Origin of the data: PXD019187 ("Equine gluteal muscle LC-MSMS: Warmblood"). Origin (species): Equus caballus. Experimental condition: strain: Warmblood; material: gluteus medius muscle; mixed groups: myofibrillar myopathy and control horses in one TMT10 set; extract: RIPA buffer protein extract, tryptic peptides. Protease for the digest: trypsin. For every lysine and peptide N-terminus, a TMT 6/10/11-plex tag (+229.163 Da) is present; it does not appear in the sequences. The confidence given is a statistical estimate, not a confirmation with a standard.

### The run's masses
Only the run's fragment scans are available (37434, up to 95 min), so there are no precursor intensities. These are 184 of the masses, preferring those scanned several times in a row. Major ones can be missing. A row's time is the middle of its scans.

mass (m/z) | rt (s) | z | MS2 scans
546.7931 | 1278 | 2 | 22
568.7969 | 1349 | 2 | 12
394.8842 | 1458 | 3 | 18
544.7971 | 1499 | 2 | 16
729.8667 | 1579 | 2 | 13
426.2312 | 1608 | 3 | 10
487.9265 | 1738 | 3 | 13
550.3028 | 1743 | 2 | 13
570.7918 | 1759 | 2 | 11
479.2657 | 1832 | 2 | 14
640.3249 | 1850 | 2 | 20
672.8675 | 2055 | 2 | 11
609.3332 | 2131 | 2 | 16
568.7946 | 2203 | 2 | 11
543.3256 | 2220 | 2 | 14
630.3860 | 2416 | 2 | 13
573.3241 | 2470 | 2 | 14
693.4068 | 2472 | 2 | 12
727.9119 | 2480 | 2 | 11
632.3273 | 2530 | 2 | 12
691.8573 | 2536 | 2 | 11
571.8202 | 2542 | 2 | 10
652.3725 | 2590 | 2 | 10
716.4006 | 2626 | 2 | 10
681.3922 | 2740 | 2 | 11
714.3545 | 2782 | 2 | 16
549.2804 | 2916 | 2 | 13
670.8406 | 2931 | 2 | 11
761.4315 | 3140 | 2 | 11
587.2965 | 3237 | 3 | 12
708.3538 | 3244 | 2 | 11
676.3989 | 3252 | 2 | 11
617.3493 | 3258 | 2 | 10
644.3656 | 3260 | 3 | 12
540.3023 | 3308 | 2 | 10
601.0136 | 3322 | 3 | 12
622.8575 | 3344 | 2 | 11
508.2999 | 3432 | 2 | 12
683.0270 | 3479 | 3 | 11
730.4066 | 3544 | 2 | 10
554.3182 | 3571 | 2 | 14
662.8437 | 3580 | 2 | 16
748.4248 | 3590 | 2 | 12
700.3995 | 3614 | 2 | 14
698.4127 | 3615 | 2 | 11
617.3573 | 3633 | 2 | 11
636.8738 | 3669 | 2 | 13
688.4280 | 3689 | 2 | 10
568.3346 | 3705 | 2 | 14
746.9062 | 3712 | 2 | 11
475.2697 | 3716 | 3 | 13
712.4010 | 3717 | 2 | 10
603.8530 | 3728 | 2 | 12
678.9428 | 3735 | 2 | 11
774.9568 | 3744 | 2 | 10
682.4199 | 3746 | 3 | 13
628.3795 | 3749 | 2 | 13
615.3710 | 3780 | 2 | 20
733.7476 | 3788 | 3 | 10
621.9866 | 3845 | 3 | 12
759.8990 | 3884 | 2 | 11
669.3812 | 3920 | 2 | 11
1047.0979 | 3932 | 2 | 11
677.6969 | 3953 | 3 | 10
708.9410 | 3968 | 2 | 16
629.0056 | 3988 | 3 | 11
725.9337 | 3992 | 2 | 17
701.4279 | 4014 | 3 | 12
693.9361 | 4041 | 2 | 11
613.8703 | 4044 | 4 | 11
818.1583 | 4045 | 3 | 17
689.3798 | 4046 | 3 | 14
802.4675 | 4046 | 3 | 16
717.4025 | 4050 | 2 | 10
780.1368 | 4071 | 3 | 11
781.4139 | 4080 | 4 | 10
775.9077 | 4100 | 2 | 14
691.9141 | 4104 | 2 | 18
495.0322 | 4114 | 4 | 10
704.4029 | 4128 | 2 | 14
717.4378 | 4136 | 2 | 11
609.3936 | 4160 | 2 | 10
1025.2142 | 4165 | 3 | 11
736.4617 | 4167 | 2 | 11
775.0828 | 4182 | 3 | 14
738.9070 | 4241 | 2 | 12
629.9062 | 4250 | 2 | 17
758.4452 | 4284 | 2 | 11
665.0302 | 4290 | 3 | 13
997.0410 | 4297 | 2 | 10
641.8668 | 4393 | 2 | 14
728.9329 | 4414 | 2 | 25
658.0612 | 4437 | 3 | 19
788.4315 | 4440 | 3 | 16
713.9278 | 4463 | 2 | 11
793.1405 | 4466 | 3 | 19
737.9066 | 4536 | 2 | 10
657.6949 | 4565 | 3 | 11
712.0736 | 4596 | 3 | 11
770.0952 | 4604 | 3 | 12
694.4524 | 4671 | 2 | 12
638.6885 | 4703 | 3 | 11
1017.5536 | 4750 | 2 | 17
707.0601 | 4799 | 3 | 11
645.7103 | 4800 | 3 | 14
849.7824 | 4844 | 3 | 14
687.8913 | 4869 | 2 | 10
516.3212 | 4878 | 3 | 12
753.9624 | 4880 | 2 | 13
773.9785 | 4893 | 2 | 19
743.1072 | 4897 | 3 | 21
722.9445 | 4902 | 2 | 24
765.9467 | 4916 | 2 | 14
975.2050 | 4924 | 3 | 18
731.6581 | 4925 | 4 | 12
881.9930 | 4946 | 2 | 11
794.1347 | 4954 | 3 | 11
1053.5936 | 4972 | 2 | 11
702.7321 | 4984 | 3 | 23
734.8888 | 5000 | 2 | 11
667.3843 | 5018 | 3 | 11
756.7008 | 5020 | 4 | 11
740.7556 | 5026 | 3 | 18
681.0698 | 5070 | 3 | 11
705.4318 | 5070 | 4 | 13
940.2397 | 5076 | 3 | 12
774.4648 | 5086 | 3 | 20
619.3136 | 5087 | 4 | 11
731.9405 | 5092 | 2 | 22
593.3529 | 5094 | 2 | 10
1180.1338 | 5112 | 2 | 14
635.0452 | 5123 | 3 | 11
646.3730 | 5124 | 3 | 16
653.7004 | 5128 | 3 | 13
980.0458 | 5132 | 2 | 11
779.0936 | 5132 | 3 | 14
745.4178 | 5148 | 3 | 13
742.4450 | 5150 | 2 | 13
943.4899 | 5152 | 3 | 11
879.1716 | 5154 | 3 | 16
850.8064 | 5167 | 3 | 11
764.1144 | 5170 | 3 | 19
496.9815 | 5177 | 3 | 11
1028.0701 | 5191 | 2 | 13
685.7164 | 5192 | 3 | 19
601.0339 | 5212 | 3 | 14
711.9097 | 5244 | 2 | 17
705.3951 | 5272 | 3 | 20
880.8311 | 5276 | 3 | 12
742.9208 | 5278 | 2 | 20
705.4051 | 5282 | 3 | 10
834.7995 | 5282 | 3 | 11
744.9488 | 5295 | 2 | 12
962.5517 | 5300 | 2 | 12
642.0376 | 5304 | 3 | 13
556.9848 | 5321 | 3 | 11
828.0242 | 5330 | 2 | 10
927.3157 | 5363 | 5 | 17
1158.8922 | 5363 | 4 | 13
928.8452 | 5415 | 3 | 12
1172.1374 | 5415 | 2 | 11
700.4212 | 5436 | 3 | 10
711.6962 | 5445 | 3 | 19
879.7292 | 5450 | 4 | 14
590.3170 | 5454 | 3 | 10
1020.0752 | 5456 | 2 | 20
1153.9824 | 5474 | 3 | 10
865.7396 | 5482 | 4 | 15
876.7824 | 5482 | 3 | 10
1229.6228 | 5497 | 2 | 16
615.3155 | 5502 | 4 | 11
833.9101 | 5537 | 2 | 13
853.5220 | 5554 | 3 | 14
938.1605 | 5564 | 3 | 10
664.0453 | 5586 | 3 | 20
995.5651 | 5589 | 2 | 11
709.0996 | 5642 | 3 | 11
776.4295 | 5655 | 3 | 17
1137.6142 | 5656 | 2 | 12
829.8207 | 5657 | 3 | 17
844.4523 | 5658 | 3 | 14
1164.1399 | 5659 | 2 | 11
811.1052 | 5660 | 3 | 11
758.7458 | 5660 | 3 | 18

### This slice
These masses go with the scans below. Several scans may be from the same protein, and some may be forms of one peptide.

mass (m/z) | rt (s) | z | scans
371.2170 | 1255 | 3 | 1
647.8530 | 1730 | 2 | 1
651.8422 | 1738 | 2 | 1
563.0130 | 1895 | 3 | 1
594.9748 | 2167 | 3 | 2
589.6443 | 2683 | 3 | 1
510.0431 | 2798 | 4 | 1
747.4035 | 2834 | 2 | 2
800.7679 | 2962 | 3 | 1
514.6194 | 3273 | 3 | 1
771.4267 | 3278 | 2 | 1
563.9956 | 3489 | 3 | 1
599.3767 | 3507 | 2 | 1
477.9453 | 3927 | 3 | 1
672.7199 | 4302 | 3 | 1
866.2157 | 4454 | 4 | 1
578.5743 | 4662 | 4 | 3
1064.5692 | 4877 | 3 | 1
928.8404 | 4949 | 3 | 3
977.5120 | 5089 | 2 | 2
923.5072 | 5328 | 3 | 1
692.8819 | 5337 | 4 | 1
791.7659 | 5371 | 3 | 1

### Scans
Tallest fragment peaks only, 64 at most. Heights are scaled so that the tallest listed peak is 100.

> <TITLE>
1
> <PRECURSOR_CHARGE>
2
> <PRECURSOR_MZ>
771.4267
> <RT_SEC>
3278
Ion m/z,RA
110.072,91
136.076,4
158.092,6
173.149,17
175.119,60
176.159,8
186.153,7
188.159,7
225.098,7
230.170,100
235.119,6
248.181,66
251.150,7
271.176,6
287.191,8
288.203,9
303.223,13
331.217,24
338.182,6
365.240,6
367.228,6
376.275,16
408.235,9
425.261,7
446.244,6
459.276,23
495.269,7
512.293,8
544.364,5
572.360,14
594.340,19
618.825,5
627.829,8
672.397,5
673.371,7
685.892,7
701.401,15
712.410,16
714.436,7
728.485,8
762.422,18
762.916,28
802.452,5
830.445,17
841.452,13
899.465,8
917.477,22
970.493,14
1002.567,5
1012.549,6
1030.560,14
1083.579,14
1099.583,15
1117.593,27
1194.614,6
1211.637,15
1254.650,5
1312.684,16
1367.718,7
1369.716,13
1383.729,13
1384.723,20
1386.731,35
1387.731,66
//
Annotated peaks:
175.119 → y1
288.203 → y2
425.261 → y3
512.293 → y4
712.410 → y6
841.452 → y7
970.493 → y8
1083.579 → y9
1211.637 → y10
331.217 → b1
459.276 → b2
572.360 → b3
701.401 → b4
830.445 → b5
917.477 → b6
1030.560 → b7
1117.593 → b8
1254.650 → b9
627.829 → b9²⁺
158.092 → y1-NH3
271.176 → y2-NH3
408.235 → y3-NH3
495.269 → y4-NH3
1194.614 → y10-NH3
899.465 → b6-H2O
1012.549 → b7-H2O
1099.583 → b8-H2O
618.825 → b9-H2O²⁺
303.223 → a1
544.364 → a3
802.452 → a5
1002.567 → a7
762.422 → precursor-H2O²⁺
762.916 → precursor-NH3²⁺
225.098 → internal-SH
251.150 → internal-HL
338.182 → internal-ISH
110.072 → immonium H
230.170 → intact tag
ID: TQLEESISHLR
Probability: 0.99
Protein: MICOS complex subunit (APOO, A0A9L0SNQ2)

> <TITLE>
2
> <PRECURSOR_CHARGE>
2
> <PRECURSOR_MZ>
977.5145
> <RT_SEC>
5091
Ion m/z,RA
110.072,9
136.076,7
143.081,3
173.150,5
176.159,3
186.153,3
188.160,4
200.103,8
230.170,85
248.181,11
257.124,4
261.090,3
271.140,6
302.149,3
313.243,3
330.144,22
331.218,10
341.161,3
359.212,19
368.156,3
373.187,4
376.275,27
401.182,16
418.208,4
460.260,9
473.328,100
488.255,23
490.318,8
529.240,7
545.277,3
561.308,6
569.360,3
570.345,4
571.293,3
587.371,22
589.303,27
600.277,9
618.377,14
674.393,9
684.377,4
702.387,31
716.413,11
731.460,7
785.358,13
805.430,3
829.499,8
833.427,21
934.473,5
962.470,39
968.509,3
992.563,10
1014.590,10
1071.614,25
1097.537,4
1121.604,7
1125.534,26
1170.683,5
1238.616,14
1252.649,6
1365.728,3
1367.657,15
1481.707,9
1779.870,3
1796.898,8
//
Annotated peaks:
376.275 → y1
473.328 → y2
587.371 → y3
716.413 → y4
829.499 → y5
992.563 → y6
1121.604 → y7
561.308 → y7²⁺
1252.649 → y8
1365.728 → y9
359.212 → b1
488.255 → b2
589.303 → b3
702.387 → b4
833.427 → b5
962.470 → b6
1125.534 → b7
1238.616 → b8
1367.657 → b9
1481.707 → b10
569.360 → y3-H2O
570.345 → y3-NH3
571.293 → b3-H2O
684.377 → b4-H2O
331.218 → a1
460.260 → a2
674.393 → a4
805.430 → a5
934.473 → a6
1097.537 → a7
968.509 → precursor-H2O²⁺
261.090 → internal-ME
136.076 → immonium Y
230.170 → intact tag
ID: EETLMEYLENPK
Probability: 0.99
Protein: Cytochrome c (CYCS, P00004)

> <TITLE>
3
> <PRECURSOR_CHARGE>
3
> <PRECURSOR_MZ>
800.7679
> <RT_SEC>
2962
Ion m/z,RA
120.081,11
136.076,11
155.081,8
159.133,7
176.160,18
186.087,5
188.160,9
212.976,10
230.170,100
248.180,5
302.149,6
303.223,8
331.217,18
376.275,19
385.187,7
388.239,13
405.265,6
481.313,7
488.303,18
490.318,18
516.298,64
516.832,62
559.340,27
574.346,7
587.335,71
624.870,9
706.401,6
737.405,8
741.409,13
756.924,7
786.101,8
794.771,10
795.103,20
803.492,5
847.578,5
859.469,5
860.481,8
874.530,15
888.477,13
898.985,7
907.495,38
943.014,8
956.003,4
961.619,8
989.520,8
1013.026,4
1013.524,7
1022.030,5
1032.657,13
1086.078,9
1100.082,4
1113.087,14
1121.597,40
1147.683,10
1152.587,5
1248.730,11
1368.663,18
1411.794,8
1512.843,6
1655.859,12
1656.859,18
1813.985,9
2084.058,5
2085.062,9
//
Annotated peaks:
376.275 → y1
490.318 → y2
847.578 → y3
961.619 → y4
481.313 → y4²⁺
1032.657 → y5
516.832 → y5²⁺
1147.683 → y6
574.346 → y6²⁺
1248.730 → y7
624.870 → y7²⁺
1411.794 → y8
706.401 → y8²⁺
1512.843 → y9
756.924 → y9²⁺
1813.985 → y12
907.495 → y12²⁺
943.014 → y13²⁺
331.217 → b1
388.239 → b2
516.298 → b3
587.335 → b4
741.409 → b6
888.477 → b7
989.520 → b8
1152.587 → b9
1368.663 → b11
956.003 → b14²⁺
1013.026 → b15²⁺
898.985 → y12-NH3²⁺
303.223 → a1
488.303 → a3
559.340 → a4
860.481 → a7
794.771 → precursor-H2O³⁺
795.103 → precursor-NH3³⁺
155.081 → internal-PG
186.087 → internal-GQ
302.149 → internal-PGF
120.081 → immonium F
136.076 → immonium Y
230.170 → intact tag
1013.524 → b15²⁺+i
ID: TGQAPGFTYTDANKNK
Probability: 0.99
Protein: Cytochrome c (CYCS, P00004)

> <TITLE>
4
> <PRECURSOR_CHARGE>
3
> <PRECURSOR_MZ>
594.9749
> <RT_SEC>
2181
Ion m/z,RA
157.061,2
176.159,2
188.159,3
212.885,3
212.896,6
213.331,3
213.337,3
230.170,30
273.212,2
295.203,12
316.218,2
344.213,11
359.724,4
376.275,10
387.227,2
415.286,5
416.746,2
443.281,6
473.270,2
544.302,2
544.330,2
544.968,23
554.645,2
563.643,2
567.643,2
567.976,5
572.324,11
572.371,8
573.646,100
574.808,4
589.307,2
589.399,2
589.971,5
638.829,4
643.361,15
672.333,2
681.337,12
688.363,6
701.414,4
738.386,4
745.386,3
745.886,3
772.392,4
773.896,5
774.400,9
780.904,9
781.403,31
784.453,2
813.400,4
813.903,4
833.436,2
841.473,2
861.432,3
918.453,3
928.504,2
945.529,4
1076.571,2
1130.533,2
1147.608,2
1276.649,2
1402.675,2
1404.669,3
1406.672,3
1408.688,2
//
Annotated peaks:
376.275 → y1
589.399 → y3
295.203 → y3²⁺
359.724 → y4²⁺
344.213 → b1
443.281 → b2
572.324 → b3
643.361 → b4
774.400 → b5
861.432 → b6
918.453 → b7
572.371 → y3-NH3
701.414 → y4-NH3
945.529 → y7-CH4SO
1076.571 → y8-CH4SO
1147.608 → y9-CH4SO
1276.649 → y10-CH4SO
1130.533 → b9-CH4SO
316.218 → a1
415.286 → a2
544.330 → a3
833.436 → a6
573.646 → precursor-CH4SO³⁺
589.307 → precursor-NH3³⁺
230.170 → intact tag
ID: NVEAMSGM[Oxidation]EGRK
Probability: 0.99
Protein: Troponin I, cardiac muscle (TNNI1, A0A9L0RAD5)

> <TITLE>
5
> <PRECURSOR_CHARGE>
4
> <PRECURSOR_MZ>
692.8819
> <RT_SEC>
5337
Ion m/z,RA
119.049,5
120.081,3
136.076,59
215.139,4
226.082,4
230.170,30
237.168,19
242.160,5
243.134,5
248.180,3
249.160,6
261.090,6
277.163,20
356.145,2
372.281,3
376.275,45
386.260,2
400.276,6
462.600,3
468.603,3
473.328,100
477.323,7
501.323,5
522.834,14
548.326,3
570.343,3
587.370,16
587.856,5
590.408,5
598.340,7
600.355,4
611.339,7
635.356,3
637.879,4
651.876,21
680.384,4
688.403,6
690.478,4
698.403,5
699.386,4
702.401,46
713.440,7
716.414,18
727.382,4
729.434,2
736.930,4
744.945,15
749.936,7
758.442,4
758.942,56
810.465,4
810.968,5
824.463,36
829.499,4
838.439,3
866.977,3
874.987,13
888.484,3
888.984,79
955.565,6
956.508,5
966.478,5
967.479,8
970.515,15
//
Relative to scan 2, this peptide measures about 814.48 Da heavier. The peaks in common include that scan's y1, y2, y3, y4 and y5.
Annotated peaks:
376.275 → y1
473.328 → y2
237.168 → y2²⁺
587.370 → y3
716.414 → y4
829.499 → y5
400.276 → b2
501.323 → b3
522.834 → b5²⁺
651.876 → b7²⁺
702.401 → b8²⁺
758.942 → b9²⁺
824.463 → b10²⁺
888.984 → b11²⁺
970.515 → b12²⁺
570.343 → y3-NH3
698.403 → y4-H2O
699.386 → y4-NH3
749.936 → b9-H2O²⁺
372.281 → a2
215.139 → internal-IT
243.134 → internal-LE
261.090 → internal-ME
136.076 → immonium Y
230.170 → intact tag
ID: GITWKEETLMEYLENPK
Probability: 0.99
Protein: Cytochrome c (CYCS, P00004)
Probable co-eluting peptide: VAAEILEIADTSSGDK, charge 3, m/z 693.05; its peaks: y3 548.326, b4 600.355, y4 635.356, b5 713.440, b7 955.565

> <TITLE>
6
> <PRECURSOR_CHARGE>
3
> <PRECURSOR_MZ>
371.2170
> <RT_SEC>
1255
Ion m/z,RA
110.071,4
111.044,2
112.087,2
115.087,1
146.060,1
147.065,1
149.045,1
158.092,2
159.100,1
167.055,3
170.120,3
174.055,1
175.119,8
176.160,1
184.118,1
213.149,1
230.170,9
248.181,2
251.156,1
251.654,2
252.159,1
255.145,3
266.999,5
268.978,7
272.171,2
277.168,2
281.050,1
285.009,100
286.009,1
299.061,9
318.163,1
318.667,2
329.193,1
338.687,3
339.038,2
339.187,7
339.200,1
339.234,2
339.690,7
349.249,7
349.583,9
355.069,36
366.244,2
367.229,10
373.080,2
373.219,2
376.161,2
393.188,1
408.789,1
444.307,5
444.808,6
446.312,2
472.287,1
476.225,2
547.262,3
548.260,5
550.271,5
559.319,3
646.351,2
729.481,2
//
Annotated peaks:
175.119 → y1
272.171 → y2
373.219 → y3
472.287 → y4
559.319 → y5
646.351 → y6
367.229 → b1
184.118 → b1²⁺
277.168 → b3²⁺
158.092 → y1-NH3
255.145 → y2-NH3
339.234 → a1
110.071 → immonium H
112.087 → immonium R-NH3
230.170 → intact tag
ID: HVSSVTPR
Probability: 0.90
Protein: Microtubule-associated protein (MAPT, F6YXB2)

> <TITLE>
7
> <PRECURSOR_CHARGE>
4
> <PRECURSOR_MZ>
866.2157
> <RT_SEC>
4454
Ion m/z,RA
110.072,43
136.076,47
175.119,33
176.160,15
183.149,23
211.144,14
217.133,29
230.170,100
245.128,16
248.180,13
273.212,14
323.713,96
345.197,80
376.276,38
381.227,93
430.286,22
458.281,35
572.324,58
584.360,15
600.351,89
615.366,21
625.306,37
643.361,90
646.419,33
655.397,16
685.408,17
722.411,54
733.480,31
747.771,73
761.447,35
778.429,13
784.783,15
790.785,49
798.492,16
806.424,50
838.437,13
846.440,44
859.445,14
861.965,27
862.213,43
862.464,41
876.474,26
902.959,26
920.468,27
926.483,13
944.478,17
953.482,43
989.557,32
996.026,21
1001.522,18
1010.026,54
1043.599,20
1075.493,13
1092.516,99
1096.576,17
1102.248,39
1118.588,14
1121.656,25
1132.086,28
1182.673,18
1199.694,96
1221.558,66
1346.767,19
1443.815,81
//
Annotated peaks:
175.119 → y1
646.419 → y3
323.713 → y3²⁺
761.447 → y4
381.227 → y4²⁺
876.474 → y5
989.557 → y6
1199.694 → y8
600.351 → y8²⁺
1346.767 → y9
1443.815 → y10
722.411 → y10²⁺
747.771 → y15³⁺
790.785 → y16³⁺
345.197 → b1
458.281 → b2
572.324 → b3
643.361 → b4
806.424 → b5
920.468 → b6
1092.516 → b8
1221.558 → b9
838.437 → b11²⁺
902.959 → b12²⁺
953.482 → b13²⁺
1010.026 → b14²⁺
1132.086 → b16²⁺
1096.576 → b23³⁺
859.445 → y5-NH3
1182.673 → y8-NH3
1075.493 → b8-NH3
944.478 → b13-H2O²⁺
430.286 → a2
615.366 → a4
778.429 → a5
861.965 → precursor-NH3⁴⁺
183.149 → internal-LP-CO
211.144 → internal-LP
217.133 → internal-PF-CO
245.128 → internal-PF
584.360 → internal-EPK
685.408 → internal-PKET
798.492 → internal-PKETL
136.076 → immonium Y
230.170 → intact tag
862.213 → precursor-NH3⁴⁺+i
862.464 → precursor-NH3⁴⁺+2i
ID: DINAYNGDEPKETLPFPIIDDKNR
Probability: 0.99
Protein: Peroxiredoxin-6 (PRDX6, F7AXI9)

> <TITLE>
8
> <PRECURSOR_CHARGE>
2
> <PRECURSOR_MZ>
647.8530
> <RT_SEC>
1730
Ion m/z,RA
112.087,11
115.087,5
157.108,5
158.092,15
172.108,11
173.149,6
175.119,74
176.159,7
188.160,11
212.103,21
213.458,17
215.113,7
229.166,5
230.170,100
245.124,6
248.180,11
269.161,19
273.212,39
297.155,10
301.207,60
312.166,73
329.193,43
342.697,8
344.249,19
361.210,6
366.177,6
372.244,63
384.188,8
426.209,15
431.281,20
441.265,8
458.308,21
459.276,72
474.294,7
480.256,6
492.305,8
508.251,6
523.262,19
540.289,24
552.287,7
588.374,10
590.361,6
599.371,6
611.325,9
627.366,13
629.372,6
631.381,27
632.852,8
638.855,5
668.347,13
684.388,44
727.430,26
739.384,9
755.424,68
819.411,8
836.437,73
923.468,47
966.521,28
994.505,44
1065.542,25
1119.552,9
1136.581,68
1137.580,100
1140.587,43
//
Annotated peaks:
175.119 → y1
329.193 → y3
540.289 → y5
611.325 → y6
668.347 → y7
739.384 → y8
836.437 → y9
923.468 → y10
994.505 → y11
301.207 → b1
372.244 → b2
459.276 → b3
627.366 → b5
684.388 → b6
755.424 → b7
966.521 → b9
157.108 → y1-H2O
158.092 → y1-NH3
215.113 → y2-NH3
312.166 → y3-NH3
426.209 → y4-NH3
523.262 → y5-NH3
819.411 → y9-NH3
441.265 → b3-H2O
273.212 → a1
344.249 → a2
431.281 → a3
599.371 → a5
727.430 → a7
638.855 → precursor-H2O²⁺
212.103 → internal-PN
297.155 → internal-PAGA
366.177 → internal-PNPG
508.251 → internal-PAGAPN
112.087 → immonium R-NH3
230.170 → intact tag
ID: AASPAGAPNPGR
Probability: 0.99
Protein: Tetratricopeptide repeat protein 9A (TTC9, A0A3Q2IFC5)

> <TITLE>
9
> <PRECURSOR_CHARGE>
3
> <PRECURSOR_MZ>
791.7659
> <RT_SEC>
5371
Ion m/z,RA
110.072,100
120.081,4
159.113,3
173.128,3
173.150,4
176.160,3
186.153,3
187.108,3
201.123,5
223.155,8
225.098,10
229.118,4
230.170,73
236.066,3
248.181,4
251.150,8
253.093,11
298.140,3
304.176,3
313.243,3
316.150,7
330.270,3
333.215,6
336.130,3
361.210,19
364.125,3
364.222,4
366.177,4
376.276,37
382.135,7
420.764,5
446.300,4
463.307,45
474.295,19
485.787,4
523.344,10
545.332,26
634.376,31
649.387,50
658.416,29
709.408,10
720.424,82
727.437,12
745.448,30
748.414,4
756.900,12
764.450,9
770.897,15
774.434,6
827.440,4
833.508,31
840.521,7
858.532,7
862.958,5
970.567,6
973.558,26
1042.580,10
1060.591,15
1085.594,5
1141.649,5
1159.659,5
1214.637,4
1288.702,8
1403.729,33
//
Annotated peaks:
376.276 → y1
463.307 → y2
649.387 → y3
720.424 → y4
833.508 → y5
970.567 → y6
485.787 → y6²⁺
1085.594 → y7
1214.637 → y8
361.210 → b1
474.295 → b2
545.332 → b3
658.416 → b4
745.448 → b5
858.532 → b6
973.558 → b7
1060.591 → b8
1159.659 → b9
1288.702 → b10
1403.729 → b11
770.897 → b12²⁺
827.440 → b13²⁺
862.958 → b14²⁺
223.155 → y2-H2O²⁺
727.437 → b5-H2O
840.521 → b6-H2O
1042.580 → b8-H2O
1141.649 → b9-H2O
333.215 → a1
446.300 → a2
159.113 → internal-SV-CO
173.128 → internal-LS-CO
187.108 → internal-SV
201.123 → internal-LS
225.098 → internal-DH-CO
229.118 → internal-ID
251.150 → internal-HL
253.093 → internal-DH
298.140 → internal-SID-H2O
316.150 → internal-SID
364.125 → internal-EDH-H2O
366.177 → internal-DHL
382.135 → internal-EDH
110.072 → immonium H
230.170 → intact tag
ID: MIALSIDSVEDHLAWSK
Probability: 0.99
Protein: Peroxiredoxin-6 (PRDX6, F7AXI9)

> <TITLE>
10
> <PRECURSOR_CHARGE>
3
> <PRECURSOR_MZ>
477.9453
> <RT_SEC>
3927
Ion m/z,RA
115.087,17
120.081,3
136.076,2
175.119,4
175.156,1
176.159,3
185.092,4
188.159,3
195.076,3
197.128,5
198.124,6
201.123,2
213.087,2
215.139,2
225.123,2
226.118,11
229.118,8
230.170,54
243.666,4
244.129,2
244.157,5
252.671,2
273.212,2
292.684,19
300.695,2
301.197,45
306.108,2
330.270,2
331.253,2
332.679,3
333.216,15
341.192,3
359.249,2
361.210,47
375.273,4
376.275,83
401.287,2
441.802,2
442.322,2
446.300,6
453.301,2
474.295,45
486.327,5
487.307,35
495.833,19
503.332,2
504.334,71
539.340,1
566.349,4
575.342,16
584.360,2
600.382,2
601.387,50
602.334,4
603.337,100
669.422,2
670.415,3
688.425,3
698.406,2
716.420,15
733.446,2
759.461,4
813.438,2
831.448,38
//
Annotated peaks:
376.275 → y1
504.334 → y2
252.671 → y2²⁺
601.387 → y3
301.197 → y3²⁺
361.210 → b1
474.295 → b2
603.337 → b3
716.420 → b4
831.448 → b5
359.249 → y1-NH3
486.327 → y2-H2O
487.307 → y2-NH3
244.157 → y2-NH3²⁺
584.360 → y3-NH3
292.684 → y3-NH3²⁺
698.406 → b4-H2O
813.438 → b5-H2O
333.216 → a1
446.300 → a2
575.342 → a3
688.425 → a4
185.092 → internal-DP-CO
198.124 → internal-PQ-CO
201.123 → internal-LD-CO
213.087 → internal-DP
226.118 → internal-PQ
229.118 → internal-LD
230.170 → intact tag
ID: MLELDPQK
Probability: 0.99
Protein: Acetyl-CoA acetyltransferase, mitochondrial (ACAT1, F7CE45)

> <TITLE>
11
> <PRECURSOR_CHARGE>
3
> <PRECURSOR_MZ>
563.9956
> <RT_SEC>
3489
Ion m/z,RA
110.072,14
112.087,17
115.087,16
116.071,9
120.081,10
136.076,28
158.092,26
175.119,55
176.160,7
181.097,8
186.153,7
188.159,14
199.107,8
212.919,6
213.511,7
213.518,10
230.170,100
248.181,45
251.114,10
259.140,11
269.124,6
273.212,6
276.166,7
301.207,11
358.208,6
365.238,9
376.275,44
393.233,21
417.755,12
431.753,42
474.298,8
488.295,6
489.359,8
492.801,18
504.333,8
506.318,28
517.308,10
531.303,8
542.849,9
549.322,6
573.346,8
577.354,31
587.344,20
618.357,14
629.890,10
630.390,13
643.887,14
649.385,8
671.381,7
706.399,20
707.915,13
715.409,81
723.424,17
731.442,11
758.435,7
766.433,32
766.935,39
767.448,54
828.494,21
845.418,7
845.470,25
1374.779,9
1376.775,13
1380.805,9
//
Annotated peaks:
175.119 → y1
276.166 → y2
517.308 → y4
618.357 → y5
715.409 → y6
358.208 → y6²⁺
828.494 → y7
492.801 → y8²⁺
649.385 → y11²⁺
393.233 → b1
506.318 → b2
577.354 → b3
706.399 → b4
431.753 → b5²⁺
488.295 → b6²⁺
587.344 → b8²⁺
643.887 → b9²⁺
707.915 → b10²⁺
758.435 → b11²⁺
158.092 → y1-NH3
259.140 → y2-NH3
845.470 → b5-NH3
365.238 → a1
181.097 → internal-PT-H2O
199.107 → internal-PT
112.087 → immonium R-NH3
136.076 → immonium Y
230.170 → intact tag
ID: YLAERIPTLQTR
Probability: 0.99
Protein: Troponin I, cardiac muscle (TNNI1, A0A9L0RAD5)

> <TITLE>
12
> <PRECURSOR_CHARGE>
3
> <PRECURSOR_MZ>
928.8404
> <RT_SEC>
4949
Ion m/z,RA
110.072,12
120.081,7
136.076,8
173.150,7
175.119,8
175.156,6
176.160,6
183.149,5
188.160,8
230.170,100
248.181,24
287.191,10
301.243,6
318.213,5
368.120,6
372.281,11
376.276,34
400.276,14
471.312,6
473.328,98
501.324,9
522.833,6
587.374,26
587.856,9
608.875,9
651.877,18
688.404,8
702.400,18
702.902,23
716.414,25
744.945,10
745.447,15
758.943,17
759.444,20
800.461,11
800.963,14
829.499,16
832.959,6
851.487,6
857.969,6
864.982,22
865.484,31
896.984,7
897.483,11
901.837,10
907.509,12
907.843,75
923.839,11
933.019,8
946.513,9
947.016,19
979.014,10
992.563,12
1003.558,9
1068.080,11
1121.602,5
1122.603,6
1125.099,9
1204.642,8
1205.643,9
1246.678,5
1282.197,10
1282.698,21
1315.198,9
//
Against scan 5, this peptide measures about 16.00 Da heavier. Shared peaks include that scan's b7²⁺, b8²⁺, b9²⁺, y1, y2, y3, y4 and y5. Shifted by that mass, divided by the ion's charge: scan 5's b11²⁺ to 896.984.
Annotated peaks:
376.276 → y1
473.328 → y2
587.374 → y3
716.414 → y4
829.499 → y5
992.563 → y6
1121.602 → y7
287.191 → b1
400.276 → b2
501.324 → b3
522.833 → b5²⁺
651.877 → b7²⁺
702.400 → b8²⁺
758.943 → b9²⁺
896.984 → b11²⁺
1204.642 → y8-CH4SO
372.281 → a2
907.509 → precursor-CH4SO³⁺
136.076 → immonium Y
230.170 → intact tag
702.902 → b8²⁺+i
759.444 → b9²⁺+i
897.483 → b11²⁺+i
1122.603 → y7+i
1205.643 → y8-CH4SO+i
ID: GITWKEETLM[Oxidation]EYLENPK
Probability: 0.99
Protein: Cytochrome c (CYCS, P00004)

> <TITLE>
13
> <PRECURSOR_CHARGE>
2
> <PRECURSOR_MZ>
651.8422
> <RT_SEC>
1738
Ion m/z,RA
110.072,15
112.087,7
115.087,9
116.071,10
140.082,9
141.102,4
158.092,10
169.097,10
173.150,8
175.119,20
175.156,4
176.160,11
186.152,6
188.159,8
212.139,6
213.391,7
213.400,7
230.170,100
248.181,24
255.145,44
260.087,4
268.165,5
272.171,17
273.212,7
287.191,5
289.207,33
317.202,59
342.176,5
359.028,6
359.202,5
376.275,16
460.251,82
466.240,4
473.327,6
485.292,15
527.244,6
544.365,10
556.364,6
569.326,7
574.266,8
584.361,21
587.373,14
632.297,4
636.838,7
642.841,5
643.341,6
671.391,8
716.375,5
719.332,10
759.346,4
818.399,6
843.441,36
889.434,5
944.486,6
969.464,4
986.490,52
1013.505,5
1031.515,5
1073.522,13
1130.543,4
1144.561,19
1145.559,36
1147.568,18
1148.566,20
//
Annotated peaks:
175.119 → y1
272.171 → y2
359.202 → y3
460.251 → y4
632.297 → y6
719.332 → y7
818.399 → y8
889.434 → y9
986.490 → y10
317.202 → b1
485.292 → b3
584.361 → b4
671.391 → b5
843.441 → b7
944.486 → b8
1031.515 → b9
158.092 → y1-NH3
255.145 → y2-NH3
342.176 → y3-NH3
969.464 → y10-NH3
1013.505 → b9-H2O
289.207 → a1
556.364 → a4
642.841 → precursor-H2O²⁺
141.102 → internal-PA-CO
169.097 → internal-PA
260.087 → internal-SGD
268.165 → internal-PAV
527.244 → internal-PAVSGD
112.087 → immonium R-NH3
230.170 → intact tag
643.341 → precursor-H2O²⁺+i
ID: SPAVSGDTSPR
Probability: 0.99
Protein: Microtubule-associated protein (MAPT, F6YXB2)

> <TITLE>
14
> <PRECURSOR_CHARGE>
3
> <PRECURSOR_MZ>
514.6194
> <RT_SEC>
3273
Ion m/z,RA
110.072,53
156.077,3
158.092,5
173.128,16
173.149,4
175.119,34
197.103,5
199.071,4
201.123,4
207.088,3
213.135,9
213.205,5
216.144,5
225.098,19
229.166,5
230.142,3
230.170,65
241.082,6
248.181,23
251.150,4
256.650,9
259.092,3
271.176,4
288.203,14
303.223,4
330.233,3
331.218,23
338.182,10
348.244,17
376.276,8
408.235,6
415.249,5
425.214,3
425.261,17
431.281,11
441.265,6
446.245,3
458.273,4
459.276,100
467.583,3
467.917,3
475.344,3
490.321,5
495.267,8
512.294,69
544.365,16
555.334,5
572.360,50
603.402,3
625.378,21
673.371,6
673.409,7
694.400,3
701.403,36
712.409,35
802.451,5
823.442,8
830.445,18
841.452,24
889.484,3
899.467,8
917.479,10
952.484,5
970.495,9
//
Same neutral mass as scan 1, in a different charge state and at about the same time. Shared peaks include that scan's b6, y1, y2, y3, y4, y6, y7 and y8.
Annotated peaks:
175.119 → y1
288.203 → y2
425.261 → y3
213.135 → y3²⁺
512.294 → y4
256.650 → y4²⁺
625.378 → y5
712.409 → y6
841.452 → y7
970.495 → y8
331.218 → b1
459.276 → b2
572.360 → b3
701.403 → b4
830.445 → b5
917.479 → b6
158.092 → y1-NH3
271.176 → y2-NH3
408.235 → y3-NH3
495.267 → y4-NH3
694.400 → y6-H2O
823.442 → y7-H2O
952.484 → y8-H2O
441.265 → b2-H2O
555.334 → b3-NH3
899.467 → b6-H2O
303.223 → a1
431.281 → a2
544.365 → a3
673.409 → a4
802.451 → a5
889.484 → a6
173.128 → internal-SI-CO
197.103 → internal-SH-CO
201.123 → internal-SI
207.088 → internal-SH-H2O
225.098 → internal-SH
241.082 → internal-EE-H2O
251.150 → internal-HL
259.092 → internal-EE
338.182 → internal-ISH
425.214 → internal-SISH
110.072 → immonium H
230.170 → intact tag
ID: TQLEESISHLR
Probability: 0.99
Protein: MICOS complex subunit (APOO, A0A9L0SNQ2)

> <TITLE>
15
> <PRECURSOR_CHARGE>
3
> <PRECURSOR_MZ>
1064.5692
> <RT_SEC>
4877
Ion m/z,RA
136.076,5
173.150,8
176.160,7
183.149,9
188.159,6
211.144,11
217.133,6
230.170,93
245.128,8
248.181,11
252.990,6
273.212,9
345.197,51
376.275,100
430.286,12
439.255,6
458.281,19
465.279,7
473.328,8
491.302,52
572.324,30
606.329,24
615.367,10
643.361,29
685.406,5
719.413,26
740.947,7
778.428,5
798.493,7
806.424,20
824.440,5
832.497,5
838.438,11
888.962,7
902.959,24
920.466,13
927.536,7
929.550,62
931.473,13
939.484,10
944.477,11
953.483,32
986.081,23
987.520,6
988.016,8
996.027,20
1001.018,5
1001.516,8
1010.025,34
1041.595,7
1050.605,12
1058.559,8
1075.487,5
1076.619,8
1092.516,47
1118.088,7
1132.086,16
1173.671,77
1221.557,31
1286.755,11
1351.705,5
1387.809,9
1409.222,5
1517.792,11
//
Against scan 7, this peptide measures about 270.15 Da lighter. Recurring here: that scan's b6, b8, b9, b11²⁺, b12²⁺, b13²⁺, b14²⁺ and b16²⁺. Moved by the same mass: scan 7's y3 to 376.275 (y1 here), y4 to 491.302 (y2 here), y5 to 606.329 (y3 here), y6 to 719.413 (y4 here), y8 to 929.550 (y6 here).
Annotated peaks:
376.275 → y1
491.302 → y2
606.329 → y3
719.413 → y4
832.497 → y5
929.550 → y6
465.279 → y6²⁺
1076.619 → y7
1173.671 → y8
1286.755 → y9
1387.809 → y10
986.081 → y13²⁺
1050.605 → y14²⁺
345.197 → b1
458.281 → b2
572.324 → b3
643.361 → b4
806.424 → b5
920.466 → b6
1092.516 → b8
1221.557 → b9
838.438 → b11²⁺
902.959 → b12²⁺
953.483 → b13²⁺
1010.025 → b14²⁺
1058.559 → b15²⁺
1132.086 → b16²⁺
685.406 → y10-H2O²⁺
1041.595 → y14-H2O²⁺
1075.487 → b8-NH3
944.477 → b13-H2O²⁺
1001.018 → b14-H2O²⁺
1001.516 → b14-NH3²⁺
430.286 → a2
615.367 → a4
778.428 → a5
183.149 → internal-LP-CO
211.144 → internal-LP
217.133 → internal-PF-CO
245.128 → internal-PF
439.255 → internal-PIID
798.493 → internal-PKETL
136.076 → immonium Y
230.170 → intact tag
ID: DINAYNGDEPKETLPFPIIDDK
Probability: 0.99
Protein: Peroxiredoxin-6 (PRDX6, F7AXI9)

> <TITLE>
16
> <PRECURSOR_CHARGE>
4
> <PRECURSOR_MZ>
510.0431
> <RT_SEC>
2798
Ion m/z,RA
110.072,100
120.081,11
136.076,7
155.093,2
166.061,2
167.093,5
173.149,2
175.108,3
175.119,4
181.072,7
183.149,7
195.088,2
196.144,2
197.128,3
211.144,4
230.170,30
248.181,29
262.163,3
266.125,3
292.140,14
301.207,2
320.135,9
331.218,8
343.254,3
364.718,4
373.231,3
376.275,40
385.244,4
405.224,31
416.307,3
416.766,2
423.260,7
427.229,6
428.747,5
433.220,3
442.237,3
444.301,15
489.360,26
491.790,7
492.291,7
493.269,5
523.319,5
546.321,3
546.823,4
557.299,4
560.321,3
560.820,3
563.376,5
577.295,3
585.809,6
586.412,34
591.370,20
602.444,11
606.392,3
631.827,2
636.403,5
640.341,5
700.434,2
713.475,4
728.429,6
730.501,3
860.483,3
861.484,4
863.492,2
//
Annotated peaks:
376.275 → y1
489.360 → y2
602.444 → y3
730.501 → y4
331.218 → b1
444.301 → b2
591.370 → b3
728.429 → b4
364.718 → b4²⁺
428.747 → b5²⁺
493.269 → b6²⁺
557.299 → b7²⁺
585.809 → b8²⁺
713.475 → y4-NH3
577.295 → b8-NH3²⁺
416.307 → a2
563.376 → a3
700.434 → a4
167.093 → internal-GH-CO
195.088 → internal-GH
266.125 → internal-HQ
492.291 → internal-HQLL
110.072 → immonium H
120.081 → immonium F
230.170 → intact tag
ID: TIFHQEQGHQLLK
Probability: 0.99
Protein: Thiopurine S-methyltransferase (TPMT, Q3BCR6)

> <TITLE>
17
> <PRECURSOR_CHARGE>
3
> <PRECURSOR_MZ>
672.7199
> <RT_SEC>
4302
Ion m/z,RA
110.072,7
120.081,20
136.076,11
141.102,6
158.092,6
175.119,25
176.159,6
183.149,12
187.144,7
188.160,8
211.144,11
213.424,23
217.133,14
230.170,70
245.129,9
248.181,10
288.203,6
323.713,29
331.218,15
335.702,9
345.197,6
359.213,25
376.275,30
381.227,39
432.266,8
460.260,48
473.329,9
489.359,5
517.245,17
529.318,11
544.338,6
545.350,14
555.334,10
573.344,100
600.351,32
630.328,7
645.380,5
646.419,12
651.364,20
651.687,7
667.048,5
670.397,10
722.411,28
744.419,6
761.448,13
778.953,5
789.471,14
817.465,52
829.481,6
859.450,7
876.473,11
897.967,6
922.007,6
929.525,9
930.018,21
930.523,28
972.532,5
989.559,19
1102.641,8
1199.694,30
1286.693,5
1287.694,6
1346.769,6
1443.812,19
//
Against scan 7, the neutral mass is about 1445.70 Da lighter. Recurring here: that scan's y4²⁺, y5, y6, y8, y8²⁺, y9, y10 and y10²⁺.
Annotated peaks:
175.119 → y1
646.419 → y3
323.713 → y3²⁺
761.448 → y4
381.227 → y4²⁺
876.473 → y5
989.559 → y6
1102.641 → y7
1199.694 → y8
600.351 → y8²⁺
1346.769 → y9
1443.812 → y10
722.411 → y10²⁺
778.953 → y11²⁺
829.481 → y12²⁺
359.213 → b1
460.260 → b2
573.344 → b3
670.397 → b4
817.465 → b5
158.092 → y1-NH3
744.419 → y4-NH3
859.450 → y5-NH3
972.532 → y6-NH3
555.334 → b3-H2O
331.218 → a1
432.266 → a2
545.350 → a3
789.471 → a5
667.048 → precursor-NH3³⁺
183.149 → internal-LP-CO
211.144 → internal-LP
217.133 → internal-PF-CO
245.129 → internal-PF
120.081 → immonium F
230.170 → intact tag
ID: ETLPFPIIDDKNR
Probability: 0.99
Protein: Peroxiredoxin-6 (PRDX6, F7AXI9)

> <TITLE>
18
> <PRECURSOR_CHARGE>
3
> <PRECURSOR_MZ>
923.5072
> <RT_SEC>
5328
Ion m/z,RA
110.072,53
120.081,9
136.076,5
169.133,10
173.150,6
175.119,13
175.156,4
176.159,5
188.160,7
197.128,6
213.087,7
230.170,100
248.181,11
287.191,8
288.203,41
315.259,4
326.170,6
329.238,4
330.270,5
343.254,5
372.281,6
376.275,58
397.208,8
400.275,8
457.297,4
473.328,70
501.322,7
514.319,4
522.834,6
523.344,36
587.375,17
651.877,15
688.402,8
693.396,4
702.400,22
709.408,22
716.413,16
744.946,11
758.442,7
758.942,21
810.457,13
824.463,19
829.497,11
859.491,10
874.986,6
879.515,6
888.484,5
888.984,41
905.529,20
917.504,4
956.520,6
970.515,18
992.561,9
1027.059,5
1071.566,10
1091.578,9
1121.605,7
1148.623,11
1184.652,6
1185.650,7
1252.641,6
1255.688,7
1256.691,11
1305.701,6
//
The same neutral mass as scan 5, in a different charge state and at about the same time. Shared peaks include scan 5's b10²⁺, b11²⁺, b12²⁺, y1, y2, y3, y4 and y5.
Annotated peaks:
376.275 → y1
473.328 → y2
587.375 → y3
716.413 → y4
829.497 → y5
992.561 → y6
1121.605 → y7
1252.641 → y8
287.191 → b1
400.275 → b2
501.322 → b3
522.834 → b5²⁺
651.877 → b7²⁺
702.400 → b8²⁺
758.942 → b9²⁺
824.463 → b10²⁺
888.984 → b11²⁺
970.515 → b12²⁺
1027.059 → b13²⁺
1091.578 → b14²⁺
514.319 → b5-NH3²⁺
693.396 → b8-H2O²⁺
372.281 → a2
917.504 → precursor-H2O³⁺
136.076 → immonium Y
230.170 → intact tag
ID: GITWKEETLMEYLENPK
Probability: 0.99
Protein: Cytochrome c (CYCS, P00004)

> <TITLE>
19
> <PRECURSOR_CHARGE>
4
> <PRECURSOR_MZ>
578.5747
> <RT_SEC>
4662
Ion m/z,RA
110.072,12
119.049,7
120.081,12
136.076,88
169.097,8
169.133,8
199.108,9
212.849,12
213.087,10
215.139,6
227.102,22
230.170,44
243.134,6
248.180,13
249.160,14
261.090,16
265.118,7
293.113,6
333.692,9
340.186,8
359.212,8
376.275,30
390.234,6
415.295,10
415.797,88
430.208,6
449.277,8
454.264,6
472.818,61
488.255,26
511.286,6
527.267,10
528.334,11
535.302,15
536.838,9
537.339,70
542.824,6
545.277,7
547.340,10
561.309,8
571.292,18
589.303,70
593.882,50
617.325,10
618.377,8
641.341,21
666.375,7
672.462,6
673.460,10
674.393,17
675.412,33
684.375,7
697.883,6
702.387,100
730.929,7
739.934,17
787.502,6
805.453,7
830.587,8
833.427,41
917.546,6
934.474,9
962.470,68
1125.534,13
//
Relative to scan 2, the neutral mass is about 357.26 Da heavier. Recurring here: scan 2's b1, b2, b3, b4, b5, b6, b7 and y1. Moved by the same mass, divided by the ion's charge: that scan's y2 to 830.587 (y3 here), y7²⁺ to 739.934 (y8²⁺ here).
Annotated peaks:
376.275 → y1
830.587 → y3
415.797 → y3²⁺
472.818 → y4²⁺
537.339 → y5²⁺
593.882 → y6²⁺
675.412 → y7²⁺
739.934 → y8²⁺
805.453 → y9²⁺
359.212 → b1
488.255 → b2
589.303 → b3
702.387 → b4
833.427 → b5
962.470 → b6
1125.534 → b7
528.334 → y5-H2O²⁺
730.929 → y8-H2O²⁺
571.292 → b3-H2O
684.375 → b4-H2O
561.309 → a3
674.393 → a4
934.474 → a6
215.139 → internal-TL
243.134 → internal-LE
261.090 → internal-ME
265.118 → internal-EY-CO
293.113 → internal-EY
136.076 → immonium Y
230.170 → intact tag
ID: EETLMEYLENPKK
Probability: 0.99
Protein: Cytochrome c (CYCS, P00004)

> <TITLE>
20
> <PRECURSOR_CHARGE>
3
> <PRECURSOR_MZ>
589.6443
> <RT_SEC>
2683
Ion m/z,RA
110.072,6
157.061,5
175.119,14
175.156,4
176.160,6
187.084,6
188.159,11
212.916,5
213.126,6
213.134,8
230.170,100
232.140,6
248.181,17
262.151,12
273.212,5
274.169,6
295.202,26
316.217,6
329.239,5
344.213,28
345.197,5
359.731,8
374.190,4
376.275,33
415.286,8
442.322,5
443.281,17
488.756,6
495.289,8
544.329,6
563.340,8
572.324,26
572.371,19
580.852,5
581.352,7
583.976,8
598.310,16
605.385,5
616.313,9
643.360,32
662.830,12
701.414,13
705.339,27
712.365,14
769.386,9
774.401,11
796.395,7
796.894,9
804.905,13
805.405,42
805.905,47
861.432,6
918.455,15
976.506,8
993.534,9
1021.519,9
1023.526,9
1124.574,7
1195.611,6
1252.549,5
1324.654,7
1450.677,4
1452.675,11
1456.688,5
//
Relative to scan 4, the neutral mass is about 15.99 Da lighter. Recurring here: that scan's b2, b3, b4, b5, b6, b7, y1 and y3²⁺.
Annotated peaks:
376.275 → y1
295.202 → y3²⁺
993.534 → y7
1124.574 → y8
1195.611 → y9
598.310 → y9²⁺
1324.654 → y10
662.830 → y10²⁺
712.365 → y11²⁺
344.213 → b1
443.281 → b2
572.324 → b3
643.360 → b4
774.401 → b5
861.432 → b6
918.455 → b7
572.371 → y3-NH3
701.414 → y4-NH3
976.506 → y7-NH3
488.756 → y7-NH3²⁺
316.217 → a1
415.286 → a2
544.329 → a3
583.976 → precursor-NH3³⁺
230.170 → intact tag
ID: NVEAMSGMEGRK
Probability: 0.99
Protein: Troponin I, cardiac muscle (TNNI1, A0A9L0RAD5)

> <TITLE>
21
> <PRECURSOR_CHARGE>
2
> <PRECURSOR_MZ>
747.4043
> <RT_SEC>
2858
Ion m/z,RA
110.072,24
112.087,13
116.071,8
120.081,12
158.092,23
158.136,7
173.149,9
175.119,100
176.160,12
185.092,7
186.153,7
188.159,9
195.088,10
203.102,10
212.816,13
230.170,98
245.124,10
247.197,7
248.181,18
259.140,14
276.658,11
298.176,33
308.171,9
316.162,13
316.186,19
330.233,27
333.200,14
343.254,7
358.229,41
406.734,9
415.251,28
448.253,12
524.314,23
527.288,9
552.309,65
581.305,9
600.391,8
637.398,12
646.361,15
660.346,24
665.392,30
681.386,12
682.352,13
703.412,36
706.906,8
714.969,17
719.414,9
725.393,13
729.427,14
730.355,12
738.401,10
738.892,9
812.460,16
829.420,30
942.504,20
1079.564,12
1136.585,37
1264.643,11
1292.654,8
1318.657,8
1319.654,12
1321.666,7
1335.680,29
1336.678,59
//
Annotated peaks:
175.119 → y1
581.305 → y5
682.352 → y6
829.420 → y7
942.504 → y8
1079.564 → y9
1136.585 → y10
358.229 → b1
415.251 → b2
552.309 → b3
665.392 → b4
812.460 → b5
406.734 → b5²⁺
660.346 → b10²⁺
158.092 → y1-NH3
259.140 → y2-NH3
448.253 → b6-H2O²⁺
527.288 → b8-H2O²⁺
330.233 → a1
524.314 → a3
637.398 → a4
738.401 → precursor-H2O²⁺
738.892 → precursor-NH3²⁺
185.092 → internal-TT-H2O
195.088 → internal-GH
203.102 → internal-TT
308.171 → internal-GHI
110.072 → immonium H
112.087 → immonium R-NH3
120.081 → immonium F
230.170 → intact tag
ID: QGHIFTTGFTR
Probability: 0.99
Protein: Coronin (CORO6, F7BAP5)

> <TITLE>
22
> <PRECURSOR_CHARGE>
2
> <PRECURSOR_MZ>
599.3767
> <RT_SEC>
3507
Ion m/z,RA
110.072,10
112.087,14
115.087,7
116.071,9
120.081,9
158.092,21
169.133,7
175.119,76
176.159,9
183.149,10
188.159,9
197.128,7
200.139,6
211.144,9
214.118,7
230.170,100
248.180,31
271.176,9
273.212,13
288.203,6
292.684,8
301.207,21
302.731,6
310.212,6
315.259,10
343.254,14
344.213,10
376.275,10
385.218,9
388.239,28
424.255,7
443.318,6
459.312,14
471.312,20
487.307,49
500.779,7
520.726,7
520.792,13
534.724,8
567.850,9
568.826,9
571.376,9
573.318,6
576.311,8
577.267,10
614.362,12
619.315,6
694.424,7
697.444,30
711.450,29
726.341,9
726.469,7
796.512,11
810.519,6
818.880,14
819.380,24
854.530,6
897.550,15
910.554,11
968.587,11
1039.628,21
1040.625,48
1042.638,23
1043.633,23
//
Annotated peaks:
175.119 → y1
288.203 → y2
711.450 → y6
810.519 → y7
897.550 → y8
301.207 → b1
388.239 → b2
487.307 → b3
697.444 → b5
796.512 → b6
910.554 → b7
158.092 → y1-NH3
271.176 → y2-NH3
385.218 → y3-NH3
694.424 → y6-NH3
273.212 → a1
459.312 → a3
310.212 → internal-VPI
424.255 → internal-PIVN
112.087 → immonium R-NH3
230.170 → intact tag
ID: ASVPIVNLR
Probability: 0.99
Protein: Collagen alpha-1(XVIII) chain (COL18A1, F6XNR9)

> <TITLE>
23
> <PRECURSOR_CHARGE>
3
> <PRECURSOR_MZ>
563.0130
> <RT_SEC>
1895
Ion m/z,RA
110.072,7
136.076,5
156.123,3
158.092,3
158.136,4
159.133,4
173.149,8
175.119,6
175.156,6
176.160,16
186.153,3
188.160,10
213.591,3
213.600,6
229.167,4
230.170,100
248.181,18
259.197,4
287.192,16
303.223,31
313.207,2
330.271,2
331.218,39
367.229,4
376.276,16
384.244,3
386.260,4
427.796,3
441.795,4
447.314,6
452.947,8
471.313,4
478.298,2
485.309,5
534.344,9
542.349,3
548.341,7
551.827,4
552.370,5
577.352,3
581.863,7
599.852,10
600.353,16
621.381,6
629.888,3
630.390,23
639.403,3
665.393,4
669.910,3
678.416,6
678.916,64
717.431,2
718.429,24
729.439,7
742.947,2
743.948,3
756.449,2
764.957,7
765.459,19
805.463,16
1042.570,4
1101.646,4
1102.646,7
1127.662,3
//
Annotated peaks:
376.276 → y1
447.314 → y2
534.344 → y3
621.381 → y4
718.429 → y5
805.463 → y6
581.863 → y7²⁺
630.390 → y8²⁺
678.916 → y9²⁺
452.947 → y9³⁺
331.218 → b1
441.795 → b4²⁺
485.309 → b5²⁺
577.352 → b7²⁺
669.910 → y9-H2O²⁺
303.223 → a1
542.349 → internal-PKS
552.370 → internal-PPK
639.403 → internal-PPKS
230.170 → intact tag
ID: TPPKSPSSAK
Probability: 0.99
Protein: Microtubule-associated protein (MAPT, F6YXB2)

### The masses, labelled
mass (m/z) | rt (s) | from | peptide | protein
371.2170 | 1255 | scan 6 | HVSSVTPR | MAPT
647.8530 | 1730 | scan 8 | AASPAGAPNPGR | TTC9
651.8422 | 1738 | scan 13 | SPAVSGDTSPR | MAPT
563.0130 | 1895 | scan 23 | TPPKSPSSAK | MAPT
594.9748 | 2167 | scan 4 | NVEAMSGM[Oxidation]EGRK | TNNI1
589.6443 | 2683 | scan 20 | NVEAMSGMEGRK | TNNI1
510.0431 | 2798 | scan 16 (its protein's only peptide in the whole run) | TIFHQEQGHQLLK | TPMT (rests on one peptide)
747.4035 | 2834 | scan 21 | QGHIFTTGFTR | CORO6
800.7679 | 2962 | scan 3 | TGQAPGFTYTDANKNK | CYCS
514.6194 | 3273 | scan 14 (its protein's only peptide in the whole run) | TQLEESISHLR | APOO (rests on one peptide)
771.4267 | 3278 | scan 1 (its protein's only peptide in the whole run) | TQLEESISHLR | APOO (rests on one peptide)
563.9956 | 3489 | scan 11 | YLAERIPTLQTR | TNNI1
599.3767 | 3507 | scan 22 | ASVPIVNLR | COL18A1
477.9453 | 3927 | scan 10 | MLELDPQK | ACAT1
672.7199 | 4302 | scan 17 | ETLPFPIIDDKNR | PRDX6
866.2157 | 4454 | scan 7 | DINAYNGDEPKETLPFPIIDDKNR | PRDX6
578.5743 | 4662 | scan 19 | EETLMEYLENPKK | CYCS
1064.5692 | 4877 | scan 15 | DINAYNGDEPKETLPFPIIDDK | PRDX6
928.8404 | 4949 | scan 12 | GITWKEETLM[Oxidation]EYLENPK | CYCS
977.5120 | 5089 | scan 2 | EETLMEYLENPK | CYCS
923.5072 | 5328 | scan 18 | GITWKEETLMEYLENPK | CYCS
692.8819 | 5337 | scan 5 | GITWKEETLMEYLENPK | CYCS
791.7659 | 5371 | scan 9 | MIALSIDSVEDHLAWSK | PRDX6

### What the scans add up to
- Scans 2, 3, 5, 12, 18 and 19: 4 peptides of Cytochrome c (CYCS, P00004). These scans cover residues 41-74 of its 105 residues.
- Scans 4, 11 and 20: 2 peptides of Troponin I, cardiac muscle (TNNI1, A0A9L0RAD5). These scans cover residues 134-145 and 254-265 of its 277 residues.
- Scans 6, 13 and 23: 3 peptides of Microtubule-associated protein (MAPT, F6YXB2). These scans cover residues 560-567, 686-695 and 851-861 of its 896 residues.
- Scans 7, 9, 15 and 17: 4 peptides of Peroxiredoxin-6 (PRDX6, F7AXI9). These scans cover residues 77-117 of its 233 residues.